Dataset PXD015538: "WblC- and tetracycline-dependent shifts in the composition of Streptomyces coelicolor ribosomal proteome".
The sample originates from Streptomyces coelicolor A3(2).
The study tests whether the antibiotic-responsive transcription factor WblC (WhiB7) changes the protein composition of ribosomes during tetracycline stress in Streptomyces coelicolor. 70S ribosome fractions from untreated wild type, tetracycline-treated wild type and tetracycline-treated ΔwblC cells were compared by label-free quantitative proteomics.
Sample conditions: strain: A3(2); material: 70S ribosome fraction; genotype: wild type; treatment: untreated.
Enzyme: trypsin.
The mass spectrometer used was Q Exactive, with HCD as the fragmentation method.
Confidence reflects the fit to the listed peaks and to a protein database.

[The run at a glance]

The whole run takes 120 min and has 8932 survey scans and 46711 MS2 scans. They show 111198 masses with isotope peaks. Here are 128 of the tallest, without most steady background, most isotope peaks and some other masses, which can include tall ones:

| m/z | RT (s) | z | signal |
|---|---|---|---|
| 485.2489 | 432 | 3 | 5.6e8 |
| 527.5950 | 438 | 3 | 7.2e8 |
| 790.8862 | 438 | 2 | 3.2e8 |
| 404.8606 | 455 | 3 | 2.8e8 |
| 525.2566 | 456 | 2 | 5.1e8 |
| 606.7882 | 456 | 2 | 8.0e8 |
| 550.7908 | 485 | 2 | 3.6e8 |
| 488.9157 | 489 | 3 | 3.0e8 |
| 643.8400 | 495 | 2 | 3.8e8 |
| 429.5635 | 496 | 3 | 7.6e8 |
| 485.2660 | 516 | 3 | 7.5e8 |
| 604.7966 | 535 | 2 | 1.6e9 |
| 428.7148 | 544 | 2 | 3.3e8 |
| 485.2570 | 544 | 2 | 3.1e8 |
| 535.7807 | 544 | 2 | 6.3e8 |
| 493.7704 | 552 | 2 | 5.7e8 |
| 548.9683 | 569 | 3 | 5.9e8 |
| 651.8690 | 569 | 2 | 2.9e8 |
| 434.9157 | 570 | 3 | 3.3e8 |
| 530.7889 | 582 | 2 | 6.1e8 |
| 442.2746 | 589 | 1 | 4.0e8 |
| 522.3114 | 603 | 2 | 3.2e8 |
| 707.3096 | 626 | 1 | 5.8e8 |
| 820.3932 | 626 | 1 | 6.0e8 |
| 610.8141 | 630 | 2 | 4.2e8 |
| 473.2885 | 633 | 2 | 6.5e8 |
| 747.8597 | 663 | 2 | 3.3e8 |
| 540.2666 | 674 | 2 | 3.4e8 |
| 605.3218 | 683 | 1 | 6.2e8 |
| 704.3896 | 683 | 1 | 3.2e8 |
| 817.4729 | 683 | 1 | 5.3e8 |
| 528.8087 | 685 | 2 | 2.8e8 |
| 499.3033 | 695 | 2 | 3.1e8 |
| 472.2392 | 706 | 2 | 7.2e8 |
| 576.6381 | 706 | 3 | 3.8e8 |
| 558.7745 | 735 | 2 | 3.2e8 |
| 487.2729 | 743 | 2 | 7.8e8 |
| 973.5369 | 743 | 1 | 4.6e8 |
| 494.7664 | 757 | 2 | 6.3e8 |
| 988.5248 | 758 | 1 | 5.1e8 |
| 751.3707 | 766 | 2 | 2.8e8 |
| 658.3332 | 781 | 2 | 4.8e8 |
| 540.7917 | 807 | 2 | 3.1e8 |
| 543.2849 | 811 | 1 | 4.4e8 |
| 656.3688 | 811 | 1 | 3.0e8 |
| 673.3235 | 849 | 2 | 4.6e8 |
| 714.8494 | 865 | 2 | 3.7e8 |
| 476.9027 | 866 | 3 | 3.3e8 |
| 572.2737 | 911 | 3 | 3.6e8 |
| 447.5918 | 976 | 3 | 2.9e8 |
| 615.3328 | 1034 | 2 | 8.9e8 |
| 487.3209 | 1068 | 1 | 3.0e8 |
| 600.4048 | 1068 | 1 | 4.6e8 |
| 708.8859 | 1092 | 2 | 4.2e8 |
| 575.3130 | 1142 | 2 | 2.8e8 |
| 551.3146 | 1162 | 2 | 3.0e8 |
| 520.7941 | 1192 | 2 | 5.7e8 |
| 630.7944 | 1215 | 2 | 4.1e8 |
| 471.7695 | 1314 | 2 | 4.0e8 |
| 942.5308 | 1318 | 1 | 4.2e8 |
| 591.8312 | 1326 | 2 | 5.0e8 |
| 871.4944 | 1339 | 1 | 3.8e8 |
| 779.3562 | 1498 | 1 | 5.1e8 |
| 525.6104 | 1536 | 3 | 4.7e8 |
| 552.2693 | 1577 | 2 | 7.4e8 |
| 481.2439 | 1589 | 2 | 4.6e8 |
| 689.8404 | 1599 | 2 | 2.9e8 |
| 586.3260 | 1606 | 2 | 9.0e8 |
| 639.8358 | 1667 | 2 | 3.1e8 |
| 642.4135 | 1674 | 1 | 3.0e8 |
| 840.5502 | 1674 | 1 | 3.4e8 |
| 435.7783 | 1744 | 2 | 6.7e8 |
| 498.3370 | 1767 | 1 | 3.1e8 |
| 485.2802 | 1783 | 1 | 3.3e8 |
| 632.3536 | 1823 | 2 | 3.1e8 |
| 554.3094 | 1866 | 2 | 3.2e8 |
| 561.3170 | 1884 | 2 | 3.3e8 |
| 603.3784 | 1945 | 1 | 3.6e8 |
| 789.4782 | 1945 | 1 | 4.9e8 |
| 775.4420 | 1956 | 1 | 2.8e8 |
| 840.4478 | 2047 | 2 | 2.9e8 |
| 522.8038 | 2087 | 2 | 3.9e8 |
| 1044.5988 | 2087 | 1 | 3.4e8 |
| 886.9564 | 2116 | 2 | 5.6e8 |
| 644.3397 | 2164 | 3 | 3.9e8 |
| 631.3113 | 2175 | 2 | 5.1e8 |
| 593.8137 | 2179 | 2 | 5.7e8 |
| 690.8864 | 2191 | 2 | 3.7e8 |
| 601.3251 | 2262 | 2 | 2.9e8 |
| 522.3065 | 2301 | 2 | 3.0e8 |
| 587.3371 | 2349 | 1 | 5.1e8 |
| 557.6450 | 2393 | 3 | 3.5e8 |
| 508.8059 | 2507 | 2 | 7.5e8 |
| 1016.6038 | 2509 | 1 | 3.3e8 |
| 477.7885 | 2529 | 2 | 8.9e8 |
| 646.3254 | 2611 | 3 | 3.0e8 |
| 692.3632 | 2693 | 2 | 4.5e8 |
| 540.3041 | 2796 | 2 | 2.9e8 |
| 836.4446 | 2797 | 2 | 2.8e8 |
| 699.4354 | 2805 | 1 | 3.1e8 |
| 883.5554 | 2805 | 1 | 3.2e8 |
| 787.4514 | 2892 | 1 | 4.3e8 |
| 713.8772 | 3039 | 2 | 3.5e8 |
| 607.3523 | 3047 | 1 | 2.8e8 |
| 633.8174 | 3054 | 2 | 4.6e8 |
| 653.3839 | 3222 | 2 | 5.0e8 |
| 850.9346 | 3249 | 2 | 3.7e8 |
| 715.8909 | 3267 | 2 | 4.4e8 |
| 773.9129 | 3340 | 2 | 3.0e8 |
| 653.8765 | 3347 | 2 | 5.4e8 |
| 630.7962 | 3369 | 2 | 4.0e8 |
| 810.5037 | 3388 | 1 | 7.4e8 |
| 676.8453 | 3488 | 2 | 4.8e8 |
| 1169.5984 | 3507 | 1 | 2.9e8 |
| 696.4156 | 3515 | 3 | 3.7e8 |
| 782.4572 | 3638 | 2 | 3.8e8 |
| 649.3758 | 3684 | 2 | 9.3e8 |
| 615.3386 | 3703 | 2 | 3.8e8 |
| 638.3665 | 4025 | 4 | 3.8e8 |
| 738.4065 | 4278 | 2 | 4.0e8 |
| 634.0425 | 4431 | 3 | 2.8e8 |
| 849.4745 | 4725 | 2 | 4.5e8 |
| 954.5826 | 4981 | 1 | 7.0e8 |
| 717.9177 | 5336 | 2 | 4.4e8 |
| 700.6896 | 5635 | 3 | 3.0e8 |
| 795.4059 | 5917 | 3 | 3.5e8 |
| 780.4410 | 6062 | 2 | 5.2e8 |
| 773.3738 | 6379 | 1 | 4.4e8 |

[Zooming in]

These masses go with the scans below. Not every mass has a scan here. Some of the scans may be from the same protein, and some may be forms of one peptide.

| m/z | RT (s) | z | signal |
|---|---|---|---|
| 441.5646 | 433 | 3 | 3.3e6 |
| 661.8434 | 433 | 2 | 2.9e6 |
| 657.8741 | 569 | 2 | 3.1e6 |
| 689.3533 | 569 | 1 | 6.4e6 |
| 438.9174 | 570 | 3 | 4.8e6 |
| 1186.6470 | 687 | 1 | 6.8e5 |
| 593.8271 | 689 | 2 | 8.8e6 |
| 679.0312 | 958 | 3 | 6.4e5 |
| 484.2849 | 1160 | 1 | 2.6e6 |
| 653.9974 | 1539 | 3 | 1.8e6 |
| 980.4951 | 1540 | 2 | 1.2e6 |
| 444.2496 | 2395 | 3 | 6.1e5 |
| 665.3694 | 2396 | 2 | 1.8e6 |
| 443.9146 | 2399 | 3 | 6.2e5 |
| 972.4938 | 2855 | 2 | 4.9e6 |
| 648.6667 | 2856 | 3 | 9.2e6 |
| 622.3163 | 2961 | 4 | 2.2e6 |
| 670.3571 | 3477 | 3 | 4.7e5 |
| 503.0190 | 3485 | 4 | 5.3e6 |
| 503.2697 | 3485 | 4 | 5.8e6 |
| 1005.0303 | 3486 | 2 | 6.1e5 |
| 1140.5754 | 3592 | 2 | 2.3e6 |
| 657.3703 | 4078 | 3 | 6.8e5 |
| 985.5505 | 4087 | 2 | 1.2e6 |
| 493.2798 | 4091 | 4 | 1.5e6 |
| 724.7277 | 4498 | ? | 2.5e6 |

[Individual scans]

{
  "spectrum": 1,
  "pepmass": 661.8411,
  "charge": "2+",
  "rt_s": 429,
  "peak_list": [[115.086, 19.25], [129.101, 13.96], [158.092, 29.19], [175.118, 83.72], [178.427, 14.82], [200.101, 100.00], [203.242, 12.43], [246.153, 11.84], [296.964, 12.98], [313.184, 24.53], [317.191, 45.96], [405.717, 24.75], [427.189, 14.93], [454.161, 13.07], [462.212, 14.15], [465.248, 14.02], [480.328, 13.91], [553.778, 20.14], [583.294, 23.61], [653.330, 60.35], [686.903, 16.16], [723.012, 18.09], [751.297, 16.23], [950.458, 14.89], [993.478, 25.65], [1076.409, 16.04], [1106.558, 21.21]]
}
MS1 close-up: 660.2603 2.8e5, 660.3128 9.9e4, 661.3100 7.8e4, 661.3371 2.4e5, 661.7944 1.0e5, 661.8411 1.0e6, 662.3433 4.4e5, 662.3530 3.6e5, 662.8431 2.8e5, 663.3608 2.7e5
Explained peaks:
- 175.12: y1+
- 246.15: y2+
- 317.19: y3+
- 583.29: y5+
- 405.72: y7++
- 200.10: b2+
- 313.18: b3+
- 158.09: y1-NH3+
- 993.48: y9-NH3+
- 1106.56: y10-NH3+
- 553.78: y10-NH3++
- 653.33: precursor-NH3++
Best match: AQLAEARHEAAR, 90%
From: ATP synthase subunit b (atpF, Q9K4D7)

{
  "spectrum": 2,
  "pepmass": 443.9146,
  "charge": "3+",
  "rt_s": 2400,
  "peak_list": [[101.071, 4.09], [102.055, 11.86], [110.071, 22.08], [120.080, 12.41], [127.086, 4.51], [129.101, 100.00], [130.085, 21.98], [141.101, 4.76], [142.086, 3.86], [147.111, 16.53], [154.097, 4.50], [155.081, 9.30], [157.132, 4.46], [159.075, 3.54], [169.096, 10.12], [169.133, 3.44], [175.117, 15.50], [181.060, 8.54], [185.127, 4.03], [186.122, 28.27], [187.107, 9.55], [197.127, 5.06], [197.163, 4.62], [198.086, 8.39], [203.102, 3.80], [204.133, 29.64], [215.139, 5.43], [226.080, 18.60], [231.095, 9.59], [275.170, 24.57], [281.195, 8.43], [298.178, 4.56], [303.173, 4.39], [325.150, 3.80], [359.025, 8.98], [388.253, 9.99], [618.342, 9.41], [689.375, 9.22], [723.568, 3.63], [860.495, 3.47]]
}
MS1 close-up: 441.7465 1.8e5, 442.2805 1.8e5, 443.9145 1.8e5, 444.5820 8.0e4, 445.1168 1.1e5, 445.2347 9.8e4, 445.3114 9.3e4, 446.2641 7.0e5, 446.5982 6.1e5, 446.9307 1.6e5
Explained peaks:
- 147.11: y1+
- 204.13: y2+
- 275.17: y3+
- 388.25: y4+
- 618.34: y6+
- 689.38: y7+
- 129.10: y1-H2O+
- 130.09: y1-NH3+
- 186.12: y2-H2O+
- 187.11: y2-NH3+
- 226.08: b2-H2O+
- 325.15: b3-H2O+
- 101.07: a1+
- 102.06: E immonium
Best match: QDVGKLATELAGK, 99%
From: ATP synthase subunit b (atpF, Q9K4D7)

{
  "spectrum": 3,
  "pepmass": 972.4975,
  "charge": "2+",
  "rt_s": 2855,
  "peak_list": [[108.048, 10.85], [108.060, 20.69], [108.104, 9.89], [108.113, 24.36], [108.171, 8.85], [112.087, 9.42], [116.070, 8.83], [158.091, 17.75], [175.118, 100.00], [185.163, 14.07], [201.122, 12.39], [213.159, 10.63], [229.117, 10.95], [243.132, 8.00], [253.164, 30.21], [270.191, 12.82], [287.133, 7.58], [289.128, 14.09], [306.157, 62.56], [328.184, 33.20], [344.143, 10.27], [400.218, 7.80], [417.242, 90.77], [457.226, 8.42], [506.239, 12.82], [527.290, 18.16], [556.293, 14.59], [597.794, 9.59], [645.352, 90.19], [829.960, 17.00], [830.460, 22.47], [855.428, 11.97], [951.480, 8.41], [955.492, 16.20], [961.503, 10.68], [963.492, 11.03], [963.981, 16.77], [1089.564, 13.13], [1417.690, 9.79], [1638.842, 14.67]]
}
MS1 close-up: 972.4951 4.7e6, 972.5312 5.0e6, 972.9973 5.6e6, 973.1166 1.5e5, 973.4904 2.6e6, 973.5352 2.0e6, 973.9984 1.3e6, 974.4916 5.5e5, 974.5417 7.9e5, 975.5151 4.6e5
Explained peaks:
- 175.12: y1+
- 306.16: y2+
- 506.24: y4+
- 961.50: y9+
- 1089.56: y10+
- 1417.69: y13+
- 270.19: b2+
- 527.29: b4+
- 855.43: b7+
- 1638.84: b15+
- 158.09: y1-NH3+
- 289.13: y2-NH3+
- 253.16: b2-NH3+
- 597.79: b11-H2O++
- 963.49: precursor-H2O++
- 963.98: precursor-NH3++
- 112.09: R-NH3 immonium
Best match: LRQEAQEQGATLIAEMR, 90%
From: ATP synthase subunit b (atpF, Q9K4D7)

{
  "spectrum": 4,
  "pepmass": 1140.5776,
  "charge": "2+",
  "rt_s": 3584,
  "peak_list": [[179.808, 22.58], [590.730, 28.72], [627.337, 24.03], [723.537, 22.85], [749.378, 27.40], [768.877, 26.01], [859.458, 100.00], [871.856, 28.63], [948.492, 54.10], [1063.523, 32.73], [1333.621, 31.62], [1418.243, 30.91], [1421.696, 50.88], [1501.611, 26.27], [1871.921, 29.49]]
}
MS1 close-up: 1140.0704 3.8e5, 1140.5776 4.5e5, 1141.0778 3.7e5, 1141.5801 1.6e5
Explained peaks:
- 749.38: y7+
- 948.49: y9+
- 1063.52: y10+
- 859.46: b7+
Best match: VIDRFLDELDDKATTAEATR with an M+1 precursor, 60%
From: ATP synthase subunit b (atpF, Q9K4D7), if the peptide is right

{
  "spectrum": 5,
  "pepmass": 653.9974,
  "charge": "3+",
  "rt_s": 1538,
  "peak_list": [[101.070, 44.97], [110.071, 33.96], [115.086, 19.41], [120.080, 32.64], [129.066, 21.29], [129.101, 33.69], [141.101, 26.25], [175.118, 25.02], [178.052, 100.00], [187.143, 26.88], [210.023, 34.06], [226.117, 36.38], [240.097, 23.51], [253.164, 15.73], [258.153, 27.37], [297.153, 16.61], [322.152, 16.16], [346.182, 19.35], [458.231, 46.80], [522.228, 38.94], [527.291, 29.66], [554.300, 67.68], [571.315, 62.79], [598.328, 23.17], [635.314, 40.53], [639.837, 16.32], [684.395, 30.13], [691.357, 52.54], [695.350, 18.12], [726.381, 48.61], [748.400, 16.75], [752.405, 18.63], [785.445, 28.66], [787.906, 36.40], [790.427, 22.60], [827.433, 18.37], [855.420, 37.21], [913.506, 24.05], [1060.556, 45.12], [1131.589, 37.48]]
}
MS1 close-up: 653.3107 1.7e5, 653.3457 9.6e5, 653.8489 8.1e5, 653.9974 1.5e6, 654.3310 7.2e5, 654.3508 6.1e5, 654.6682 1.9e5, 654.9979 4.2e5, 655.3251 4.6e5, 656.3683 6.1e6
Compared with scan 3, the neutral mass is about 15.99 Da heavier. Recurring here: that scan's b4+, b7+ and y1+. Shifted by that mass: that scan's y2+ to 322.15, y4+ to 522.23.
Explained peaks:
- 175.12: y1+
- 322.15: y2+
- 522.23: y4+
- 635.31: y5+
- 748.40: y6+
- 527.29: b4+
- 598.33: b5+
- 726.38: b6+
- 855.42: b7+
- 258.15: y2-CH4SO+
- 458.23: y4-CH4SO+
- 571.32: y5-CH4SO+
- 684.40: y6-CH4SO+
- 785.45: y7-CH4SO+
- 913.51: y9-CH4SO+
- 253.16: b2-NH3+
- 827.43: a7+
- 101.07: Q immonium
Best match: LRQEAQEQGATLIAEM[Oxidation]R, 99%
From: ATP synthase subunit b (atpF, Q9K4D7)

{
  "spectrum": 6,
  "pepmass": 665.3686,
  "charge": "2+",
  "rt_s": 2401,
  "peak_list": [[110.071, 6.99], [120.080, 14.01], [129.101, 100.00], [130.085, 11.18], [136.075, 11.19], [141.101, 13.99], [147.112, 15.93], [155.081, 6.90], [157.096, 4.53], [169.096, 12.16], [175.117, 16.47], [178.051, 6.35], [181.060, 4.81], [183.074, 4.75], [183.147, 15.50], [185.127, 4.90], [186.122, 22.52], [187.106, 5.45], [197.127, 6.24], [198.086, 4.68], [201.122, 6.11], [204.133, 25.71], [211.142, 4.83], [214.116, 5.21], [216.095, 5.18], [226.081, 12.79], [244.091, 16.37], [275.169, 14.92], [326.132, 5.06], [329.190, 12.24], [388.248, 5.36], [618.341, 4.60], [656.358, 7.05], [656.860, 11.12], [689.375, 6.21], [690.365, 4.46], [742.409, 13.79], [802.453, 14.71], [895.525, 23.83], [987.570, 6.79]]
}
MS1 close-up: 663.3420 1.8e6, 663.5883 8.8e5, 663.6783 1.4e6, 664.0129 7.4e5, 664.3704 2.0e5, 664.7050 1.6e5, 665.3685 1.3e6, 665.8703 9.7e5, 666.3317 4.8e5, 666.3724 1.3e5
Same neutral mass as scan 2, in a different charge state and at about the same time. Recurring here: scan 2's y1+, y2+, y3+, y4+, y6+ and y7+.
Explained peaks:
- 147.11: y1+
- 204.13: y2+
- 275.17: y3+
- 388.25: y4+
- 618.34: y6+
- 689.38: y7+
- 802.45: y8+
- 987.57: y10+
- 244.09: b2+
- 129.10: y1-H2O+
- 130.09: y1-NH3+
- 186.12: y2-H2O+
- 187.11: y2-NH3+
- 226.08: b2-H2O+
- 326.13: b3-NH3+
- 216.10: a2+
- 656.36: precursor-H2O++
- 656.86: precursor-NH3++
Best match: QDVGKLATELAGK, 99%
From: ATP synthase subunit b (atpF, Q9K4D7)

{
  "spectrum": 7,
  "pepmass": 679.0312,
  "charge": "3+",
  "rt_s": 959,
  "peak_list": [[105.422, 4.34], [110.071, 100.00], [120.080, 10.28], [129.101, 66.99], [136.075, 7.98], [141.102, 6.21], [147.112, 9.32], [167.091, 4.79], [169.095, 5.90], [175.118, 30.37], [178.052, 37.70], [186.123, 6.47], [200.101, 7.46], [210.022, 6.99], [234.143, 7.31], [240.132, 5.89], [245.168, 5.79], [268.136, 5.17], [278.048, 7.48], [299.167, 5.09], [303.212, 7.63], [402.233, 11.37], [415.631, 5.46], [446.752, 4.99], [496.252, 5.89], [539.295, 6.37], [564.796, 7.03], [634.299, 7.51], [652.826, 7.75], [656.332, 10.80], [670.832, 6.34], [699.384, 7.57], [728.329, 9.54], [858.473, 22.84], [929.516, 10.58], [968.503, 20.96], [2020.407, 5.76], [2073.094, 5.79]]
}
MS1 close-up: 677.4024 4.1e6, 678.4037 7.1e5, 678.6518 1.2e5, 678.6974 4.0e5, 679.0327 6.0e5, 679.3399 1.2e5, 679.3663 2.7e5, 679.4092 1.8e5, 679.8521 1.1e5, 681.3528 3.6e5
Explained peaks:
- 147.11: y1+
- 303.21: y2+
- 858.47: y7+
- 929.52: y8+
- 656.33: b5+
- 968.50: b9+
- 129.10: y1-H2O+
- 268.14: b2-NH3+
- 200.10: internal-AAG
- 110.07: H immonium
Best match: QREEIIAAGHAQIQADRK with an M+1 precursor, 90%
From: ATP synthase subunit b (atpF, Q9K4D7)

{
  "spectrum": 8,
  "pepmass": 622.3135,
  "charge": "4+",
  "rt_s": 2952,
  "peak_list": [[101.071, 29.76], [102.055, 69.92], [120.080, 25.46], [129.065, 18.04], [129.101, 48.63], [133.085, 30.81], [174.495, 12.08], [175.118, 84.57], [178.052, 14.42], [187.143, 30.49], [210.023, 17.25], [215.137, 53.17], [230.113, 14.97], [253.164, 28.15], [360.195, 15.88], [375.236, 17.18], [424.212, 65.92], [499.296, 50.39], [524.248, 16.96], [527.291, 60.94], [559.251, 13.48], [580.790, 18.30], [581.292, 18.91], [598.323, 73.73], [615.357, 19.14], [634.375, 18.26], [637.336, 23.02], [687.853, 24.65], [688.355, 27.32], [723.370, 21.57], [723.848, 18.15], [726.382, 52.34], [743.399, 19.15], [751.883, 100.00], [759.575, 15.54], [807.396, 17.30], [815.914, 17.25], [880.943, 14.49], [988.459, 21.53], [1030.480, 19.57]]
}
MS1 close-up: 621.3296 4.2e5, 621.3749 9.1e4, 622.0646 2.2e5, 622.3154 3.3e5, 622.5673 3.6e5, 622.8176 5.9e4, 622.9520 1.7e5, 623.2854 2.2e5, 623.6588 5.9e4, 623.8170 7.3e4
Explained peaks:
- 175.12: y1+
- 360.20: y3+
- 424.21: y7++
- 524.25: y9++
- 580.79: y10++
- 637.34: y11++
- 687.85: y12++
- 723.37: y13++
- 751.88: y14++
- 815.91: y15++
- 527.29: b4+
- 598.32: b5+
- 726.38: b6+
- 1030.48: y9-NH3+
- 807.40: y15-NH3++
- 253.16: b2-NH3+
- 581.29: b5-NH3+
- 499.30: a4+
- 129.07: internal-GA
- 187.14: internal-TL-CO
- 215.14: internal-TL
- 230.11: internal-GAT
- 101.07: Q immonium
- 102.06: E immonium
- 688.36: y12++ iso1
Best match: LRQEAQEQGATLIAEMRAEGQR with an M+1 precursor, 80% / LRQEAQEQ[Deamidated]GATLIAEMRAEGQR, 5%
Deamidation and a 13C precursor both add about 1 Da.
From: ATP synthase subunit b (atpF, Q9K4D7)

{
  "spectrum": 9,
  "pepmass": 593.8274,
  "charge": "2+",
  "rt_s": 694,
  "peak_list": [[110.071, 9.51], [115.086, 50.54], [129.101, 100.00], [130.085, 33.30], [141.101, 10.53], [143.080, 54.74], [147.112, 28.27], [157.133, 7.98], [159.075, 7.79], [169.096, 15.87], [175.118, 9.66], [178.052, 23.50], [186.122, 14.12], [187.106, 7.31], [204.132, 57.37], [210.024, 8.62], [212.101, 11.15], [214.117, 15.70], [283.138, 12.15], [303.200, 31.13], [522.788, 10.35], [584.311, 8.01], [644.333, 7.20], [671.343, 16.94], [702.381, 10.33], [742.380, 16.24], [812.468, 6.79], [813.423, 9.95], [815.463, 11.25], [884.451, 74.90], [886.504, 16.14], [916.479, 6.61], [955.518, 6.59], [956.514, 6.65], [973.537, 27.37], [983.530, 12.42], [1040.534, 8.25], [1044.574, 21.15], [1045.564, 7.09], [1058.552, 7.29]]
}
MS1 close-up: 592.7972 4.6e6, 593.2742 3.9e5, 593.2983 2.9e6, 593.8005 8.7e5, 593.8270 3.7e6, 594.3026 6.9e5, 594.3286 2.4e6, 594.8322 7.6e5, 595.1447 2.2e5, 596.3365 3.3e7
Explained peaks:
- 147.11: y1+
- 204.13: y2+
- 303.20: y3+
- 702.38: y6+
- 815.46: y7+
- 886.50: y8+
- 973.54: y9+
- 1044.57: y10+
- 522.79: y10++
- 143.08: b2+
- 214.12: b3+
- 884.45: b9+
- 983.53: b10+
- 1040.53: b11+
- 129.10: y1-H2O+
- 130.09: y1-NH3+
- 187.11: y2-NH3+
- 955.52: y9-H2O+
- 956.51: y9-NH3+
- 283.14: b4-H2O+
- 115.09: a2+
- 186.12: a3+
- 159.08: internal-AS
Best match: AAASALRQDVGK, 99%
From: ATP synthase subunit b (atpF, Q9K4D7)

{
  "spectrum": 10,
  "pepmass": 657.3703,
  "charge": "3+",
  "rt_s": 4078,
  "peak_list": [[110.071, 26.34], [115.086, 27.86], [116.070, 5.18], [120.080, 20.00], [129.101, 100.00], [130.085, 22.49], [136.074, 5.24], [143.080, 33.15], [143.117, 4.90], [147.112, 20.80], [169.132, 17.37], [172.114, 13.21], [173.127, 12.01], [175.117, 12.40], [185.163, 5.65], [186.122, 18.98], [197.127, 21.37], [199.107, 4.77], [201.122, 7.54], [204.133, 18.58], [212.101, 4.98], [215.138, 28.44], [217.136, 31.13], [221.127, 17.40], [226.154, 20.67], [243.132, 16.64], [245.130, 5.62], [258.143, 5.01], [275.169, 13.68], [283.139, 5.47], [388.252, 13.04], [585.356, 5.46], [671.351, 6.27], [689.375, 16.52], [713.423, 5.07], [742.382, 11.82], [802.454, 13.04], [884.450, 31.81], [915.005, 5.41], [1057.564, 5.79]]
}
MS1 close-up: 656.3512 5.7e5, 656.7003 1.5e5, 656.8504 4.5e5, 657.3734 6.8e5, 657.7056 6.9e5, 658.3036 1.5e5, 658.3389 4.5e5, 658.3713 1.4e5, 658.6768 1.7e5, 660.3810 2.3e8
Relative to scan 6, the neutral mass is about 640.37 Da heavier. Shared peaks include that scan's y1+, y2+, y3+, y4+, y7+ and y8+. Shifted by that mass: scan 6's b2+ to 884.45 (b9+ here).
Explained peaks:
- 147.11: y1+
- 204.13: y2+
- 275.17: y3+
- 388.25: y4+
- 689.38: y7+
- 802.45: y8+
- 143.08: b2+
- 884.45: b9+
- 129.10: y1-H2O+
- 130.09: y1-NH3+
- 258.14: y3-NH3+
- 283.14: b4-H2O+
- 115.09: a2+
- 186.12: a3+
Best match: AAASALRQDVGKLATELAGK, 90%
From: ATP synthase subunit b (atpF, Q9K4D7)

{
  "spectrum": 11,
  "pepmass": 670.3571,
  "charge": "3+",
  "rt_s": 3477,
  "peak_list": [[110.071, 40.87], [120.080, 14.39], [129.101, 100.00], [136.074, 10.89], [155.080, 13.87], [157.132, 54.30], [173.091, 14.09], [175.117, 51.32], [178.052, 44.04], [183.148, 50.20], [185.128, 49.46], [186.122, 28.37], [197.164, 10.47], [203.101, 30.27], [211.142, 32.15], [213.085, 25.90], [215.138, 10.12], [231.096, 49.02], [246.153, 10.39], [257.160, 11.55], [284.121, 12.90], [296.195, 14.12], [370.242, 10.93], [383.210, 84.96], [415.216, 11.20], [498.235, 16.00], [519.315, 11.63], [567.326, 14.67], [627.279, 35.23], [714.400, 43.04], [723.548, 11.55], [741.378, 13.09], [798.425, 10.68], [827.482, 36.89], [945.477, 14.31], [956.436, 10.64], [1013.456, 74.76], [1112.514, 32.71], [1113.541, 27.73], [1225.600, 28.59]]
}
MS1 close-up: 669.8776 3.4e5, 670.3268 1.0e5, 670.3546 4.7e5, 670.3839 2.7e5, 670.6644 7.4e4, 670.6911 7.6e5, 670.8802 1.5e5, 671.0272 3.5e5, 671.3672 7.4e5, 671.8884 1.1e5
Explained peaks:
- 175.12: y1+
- 246.15: y2+
- 383.21: y3+
- 498.24: y4+
- 627.28: y5+
- 956.44: y8+
- 1013.46: y9+
- 1112.51: y10+
- 1225.60: y11+
- 741.38: y14++
- 185.13: b2+
- 415.22: b4+
- 157.13: a2+
- 155.08: internal-AT-H2O
- 173.09: internal-AT
- 186.12: internal-GK
- 203.10: internal-TE-CO
- 213.09: internal-TE-H2O
- 231.10: internal-TE
- 257.16: internal-AGK
- 370.24: internal-LAGK
- 110.07: H immonium
Best match: LATELAGKLVGESLEDHAR, 99%
From: ATP synthase subunit b (atpF, Q9K4D7)

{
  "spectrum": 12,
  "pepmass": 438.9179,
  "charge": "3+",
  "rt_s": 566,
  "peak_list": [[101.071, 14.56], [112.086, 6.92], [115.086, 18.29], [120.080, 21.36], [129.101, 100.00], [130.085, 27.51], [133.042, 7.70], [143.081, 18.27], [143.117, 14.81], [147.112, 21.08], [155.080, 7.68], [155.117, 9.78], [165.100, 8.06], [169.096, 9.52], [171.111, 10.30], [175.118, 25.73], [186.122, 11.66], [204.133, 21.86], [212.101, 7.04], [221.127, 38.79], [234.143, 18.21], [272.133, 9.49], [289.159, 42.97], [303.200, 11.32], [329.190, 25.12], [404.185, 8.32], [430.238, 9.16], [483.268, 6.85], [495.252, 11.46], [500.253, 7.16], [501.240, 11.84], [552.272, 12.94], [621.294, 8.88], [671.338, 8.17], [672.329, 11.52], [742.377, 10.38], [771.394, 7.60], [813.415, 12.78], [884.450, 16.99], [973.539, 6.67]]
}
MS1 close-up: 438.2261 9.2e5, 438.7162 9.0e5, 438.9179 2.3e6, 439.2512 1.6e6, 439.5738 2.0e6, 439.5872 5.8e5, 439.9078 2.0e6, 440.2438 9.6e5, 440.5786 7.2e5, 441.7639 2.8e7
Relative to scan 9, this peptide measures about 128.09 Da heavier. The peaks in common include that scan's y1+, y2+, y3+ and y9+.
Explained peaks:
- 147.11: y1+
- 204.13: y2+
- 303.20: y3+
- 973.54: y9+
- 129.10: y1-H2O+
- 130.09: y1-NH3+
- 186.12: y2-H2O+
- 101.07: Q immonium
- 112.09: R-NH3 immonium
Best match: KAAASALRQDVGK, 90%
From: ATP synthase subunit b (atpF, Q9K4D7)

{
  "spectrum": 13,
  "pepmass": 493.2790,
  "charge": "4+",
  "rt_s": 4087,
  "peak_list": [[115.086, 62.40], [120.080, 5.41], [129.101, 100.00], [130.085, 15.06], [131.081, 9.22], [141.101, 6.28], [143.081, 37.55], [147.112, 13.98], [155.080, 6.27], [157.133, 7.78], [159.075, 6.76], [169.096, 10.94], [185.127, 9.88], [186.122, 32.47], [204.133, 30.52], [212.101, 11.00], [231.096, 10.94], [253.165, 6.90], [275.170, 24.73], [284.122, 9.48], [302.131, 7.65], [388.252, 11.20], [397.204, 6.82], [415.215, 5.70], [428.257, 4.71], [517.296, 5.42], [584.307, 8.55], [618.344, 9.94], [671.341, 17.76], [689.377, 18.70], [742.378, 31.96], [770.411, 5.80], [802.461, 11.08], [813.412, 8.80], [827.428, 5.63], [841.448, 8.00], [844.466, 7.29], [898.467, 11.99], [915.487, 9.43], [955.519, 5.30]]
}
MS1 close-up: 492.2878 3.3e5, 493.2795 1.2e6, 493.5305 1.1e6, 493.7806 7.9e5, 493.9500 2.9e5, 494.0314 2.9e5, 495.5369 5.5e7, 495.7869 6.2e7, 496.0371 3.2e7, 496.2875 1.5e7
The same neutral mass as scan 10, at another charge and at about the same time. Recurring here: that scan's b2+, y1+, y2+, y3+, y4+, y7+ and y8+.
Explained peaks:
- 147.11: y1+
- 204.13: y2+
- 275.17: y3+
- 388.25: y4+
- 517.30: y5+
- 618.34: y6+
- 689.38: y7+
- 802.46: y8+
- 143.08: b2+
- 129.10: y1-H2O+
- 130.09: y1-NH3+
- 115.09: a2+
- 186.12: a3+
- 131.08: internal-AS-CO
- 157.13: internal-AL-CO
- 159.08: internal-AS
- 185.13: internal-AL
- 231.10: internal-TE
- 284.12: internal-ATE-H2O
- 302.13: internal-ATE
- 415.22: internal-LATE
- 428.26: internal-SALR
Best match: AAASALRQDVGKLATELAGK, 90%
From: ATP synthase subunit b (atpF, Q9K4D7)

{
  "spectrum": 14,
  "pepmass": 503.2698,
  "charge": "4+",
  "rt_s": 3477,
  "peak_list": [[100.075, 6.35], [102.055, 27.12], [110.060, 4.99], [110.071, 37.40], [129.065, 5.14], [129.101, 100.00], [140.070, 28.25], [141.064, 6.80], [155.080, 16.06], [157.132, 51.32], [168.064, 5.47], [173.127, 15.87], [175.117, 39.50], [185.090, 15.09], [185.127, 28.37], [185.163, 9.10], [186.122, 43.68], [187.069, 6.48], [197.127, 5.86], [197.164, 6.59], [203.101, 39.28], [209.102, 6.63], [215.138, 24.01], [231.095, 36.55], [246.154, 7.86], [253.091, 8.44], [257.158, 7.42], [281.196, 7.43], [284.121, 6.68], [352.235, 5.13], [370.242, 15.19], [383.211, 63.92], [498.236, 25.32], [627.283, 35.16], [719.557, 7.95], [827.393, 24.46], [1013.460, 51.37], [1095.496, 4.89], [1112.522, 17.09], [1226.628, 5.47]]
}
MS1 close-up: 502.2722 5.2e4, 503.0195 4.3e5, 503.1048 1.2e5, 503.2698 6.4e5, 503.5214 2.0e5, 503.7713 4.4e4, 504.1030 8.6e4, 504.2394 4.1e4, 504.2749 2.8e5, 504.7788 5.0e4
Explained peaks:
- 175.12: y1+
- 246.15: y2+
- 383.21: y3+
- 498.24: y4+
- 627.28: y5+
- 827.39: y7+
- 1013.46: y9+
- 1112.52: y10+
- 185.13: b2+
- 1095.50: y10-NH3+
- 157.13: a2+
- 129.07: internal-AG
- 186.12: internal-GK
- 187.07: internal-GE
- 203.10: internal-TE-CO
- 209.10: internal-HA
- 231.10: internal-TE
- 253.09: internal-DH
- 257.16: internal-AGK
- 370.24: internal-LAGK
- 102.06: E immonium
- 110.07: H immonium
Best match: LATELAGKLVGESLEDHAR with an M+1 precursor, 99%
From: ATP synthase subunit b (atpF, Q9K4D7)

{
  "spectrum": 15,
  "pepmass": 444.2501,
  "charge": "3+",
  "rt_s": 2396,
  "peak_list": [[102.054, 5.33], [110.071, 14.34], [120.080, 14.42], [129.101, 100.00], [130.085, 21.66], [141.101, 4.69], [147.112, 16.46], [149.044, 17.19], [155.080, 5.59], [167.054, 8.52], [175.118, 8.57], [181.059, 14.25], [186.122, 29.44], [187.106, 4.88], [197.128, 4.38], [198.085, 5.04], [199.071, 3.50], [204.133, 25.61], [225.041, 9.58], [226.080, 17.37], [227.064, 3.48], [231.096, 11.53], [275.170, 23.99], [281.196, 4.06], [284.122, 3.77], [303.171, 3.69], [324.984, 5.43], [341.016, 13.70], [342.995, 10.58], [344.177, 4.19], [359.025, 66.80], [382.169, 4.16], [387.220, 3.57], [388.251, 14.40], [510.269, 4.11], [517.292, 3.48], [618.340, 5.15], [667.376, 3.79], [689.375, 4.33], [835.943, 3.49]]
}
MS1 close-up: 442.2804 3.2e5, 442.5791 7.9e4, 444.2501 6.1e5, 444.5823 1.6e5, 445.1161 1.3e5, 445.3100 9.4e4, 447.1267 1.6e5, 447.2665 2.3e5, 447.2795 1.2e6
Explained peaks:
- 147.11: y1+
- 204.13: y2+
- 275.17: y3+
- 388.25: y4+
- 517.29: y5+
- 618.34: y6+
- 689.38: y7+
- 129.10: y1-H2O+
- 130.09: y1-NH3+
- 186.12: y2-H2O+
- 187.11: y2-NH3+
- 226.08: b2-H2O+
- 227.06: b2-NH3+
- 382.17: b4-H2O+
- 510.27: b5-H2O+
- 344.18: internal-TEL
- 102.05: E immonium
Best match: QDVGKLATELAGK with an M+1 precursor, 99%
From: ATP synthase subunit b (atpF, Q9K4D7)

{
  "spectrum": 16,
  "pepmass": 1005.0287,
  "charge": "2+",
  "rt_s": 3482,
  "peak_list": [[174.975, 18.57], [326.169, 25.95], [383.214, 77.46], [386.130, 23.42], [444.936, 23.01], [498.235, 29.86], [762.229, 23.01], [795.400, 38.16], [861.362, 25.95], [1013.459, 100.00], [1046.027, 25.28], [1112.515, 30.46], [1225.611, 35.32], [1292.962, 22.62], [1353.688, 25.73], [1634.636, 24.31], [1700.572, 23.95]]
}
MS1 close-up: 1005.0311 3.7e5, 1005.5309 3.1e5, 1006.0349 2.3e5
The same neutral mass as scan 11, in a different charge state and at about the same time. Shared peaks include scan 11's y3+, y4+, y9+, y10+ and y11+.
Explained peaks:
- 383.21: y3+
- 498.24: y4+
- 1013.46: y9+
- 1112.52: y10+
- 1225.61: y11+
- 1353.69: y12+
Best match: LATELAGKLVGESLEDHAR, 90%
From: ATP synthase subunit b (atpF, Q9K4D7)

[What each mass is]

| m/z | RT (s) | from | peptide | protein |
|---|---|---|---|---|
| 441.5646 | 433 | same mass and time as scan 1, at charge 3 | AQLAEARHEAAR | atpF |
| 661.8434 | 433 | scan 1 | AQLAEARHEAAR | atpF |
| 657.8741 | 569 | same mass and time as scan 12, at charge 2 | KAAASALRQDVGK | atpF |
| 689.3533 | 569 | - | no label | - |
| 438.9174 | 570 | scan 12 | KAAASALRQDVGK | atpF |
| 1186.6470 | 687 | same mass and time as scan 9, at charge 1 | AAASALRQDVGK | atpF |
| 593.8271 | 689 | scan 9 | AAASALRQDVGK | atpF |
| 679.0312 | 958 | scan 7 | QREEIIAAGHAQIQADRK with an M+1 precursor | atpF |
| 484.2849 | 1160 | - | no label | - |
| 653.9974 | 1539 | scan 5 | LRQEAQEQGATLIAEM[Oxidation]R | atpF |
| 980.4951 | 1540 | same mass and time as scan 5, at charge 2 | LRQEAQEQGATLIAEM[Oxidation]R | atpF |
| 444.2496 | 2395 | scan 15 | QDVGKLATELAGK with an M+1 precursor | atpF |
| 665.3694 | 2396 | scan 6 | QDVGKLATELAGK | atpF |
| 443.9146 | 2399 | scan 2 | QDVGKLATELAGK | atpF |
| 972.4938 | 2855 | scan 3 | LRQEAQEQGATLIAEMR | atpF |
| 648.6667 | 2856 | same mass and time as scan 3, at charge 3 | LRQEAQEQGATLIAEMR | atpF |
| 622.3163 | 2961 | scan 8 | LRQEAQEQGATLIAEMRAEGQR with an M+1 precursor (uncertain) | atpF |
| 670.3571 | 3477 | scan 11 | LATELAGKLVGESLEDHAR | atpF |
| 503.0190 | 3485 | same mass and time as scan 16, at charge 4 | LATELAGKLVGESLEDHAR | atpF |
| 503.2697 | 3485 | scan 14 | LATELAGKLVGESLEDHAR with an M+1 precursor | atpF |
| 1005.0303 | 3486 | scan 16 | LATELAGKLVGESLEDHAR | atpF |
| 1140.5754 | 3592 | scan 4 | VIDRFLDELDDKATTAEATR with an M+1 precursor (uncertain) | atpF, if the peptide is right |
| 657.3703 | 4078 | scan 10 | AAASALRQDVGKLATELAGK | atpF |
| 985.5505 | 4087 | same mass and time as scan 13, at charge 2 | AAASALRQDVGKLATELAGK | atpF |
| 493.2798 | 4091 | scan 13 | AAASALRQDVGKLATELAGK | atpF |
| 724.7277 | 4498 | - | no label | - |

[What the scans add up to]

- Scans 1, 2, 3, 5, 6, 7, 8, 9, 10, 11, 12, 13, 14, 15 and 16: 9 peptides of ATP synthase subunit b (atpF, Q9K4D7). These scans cover residues 79-161 of its 184 residues. Scan 4 may belong here too.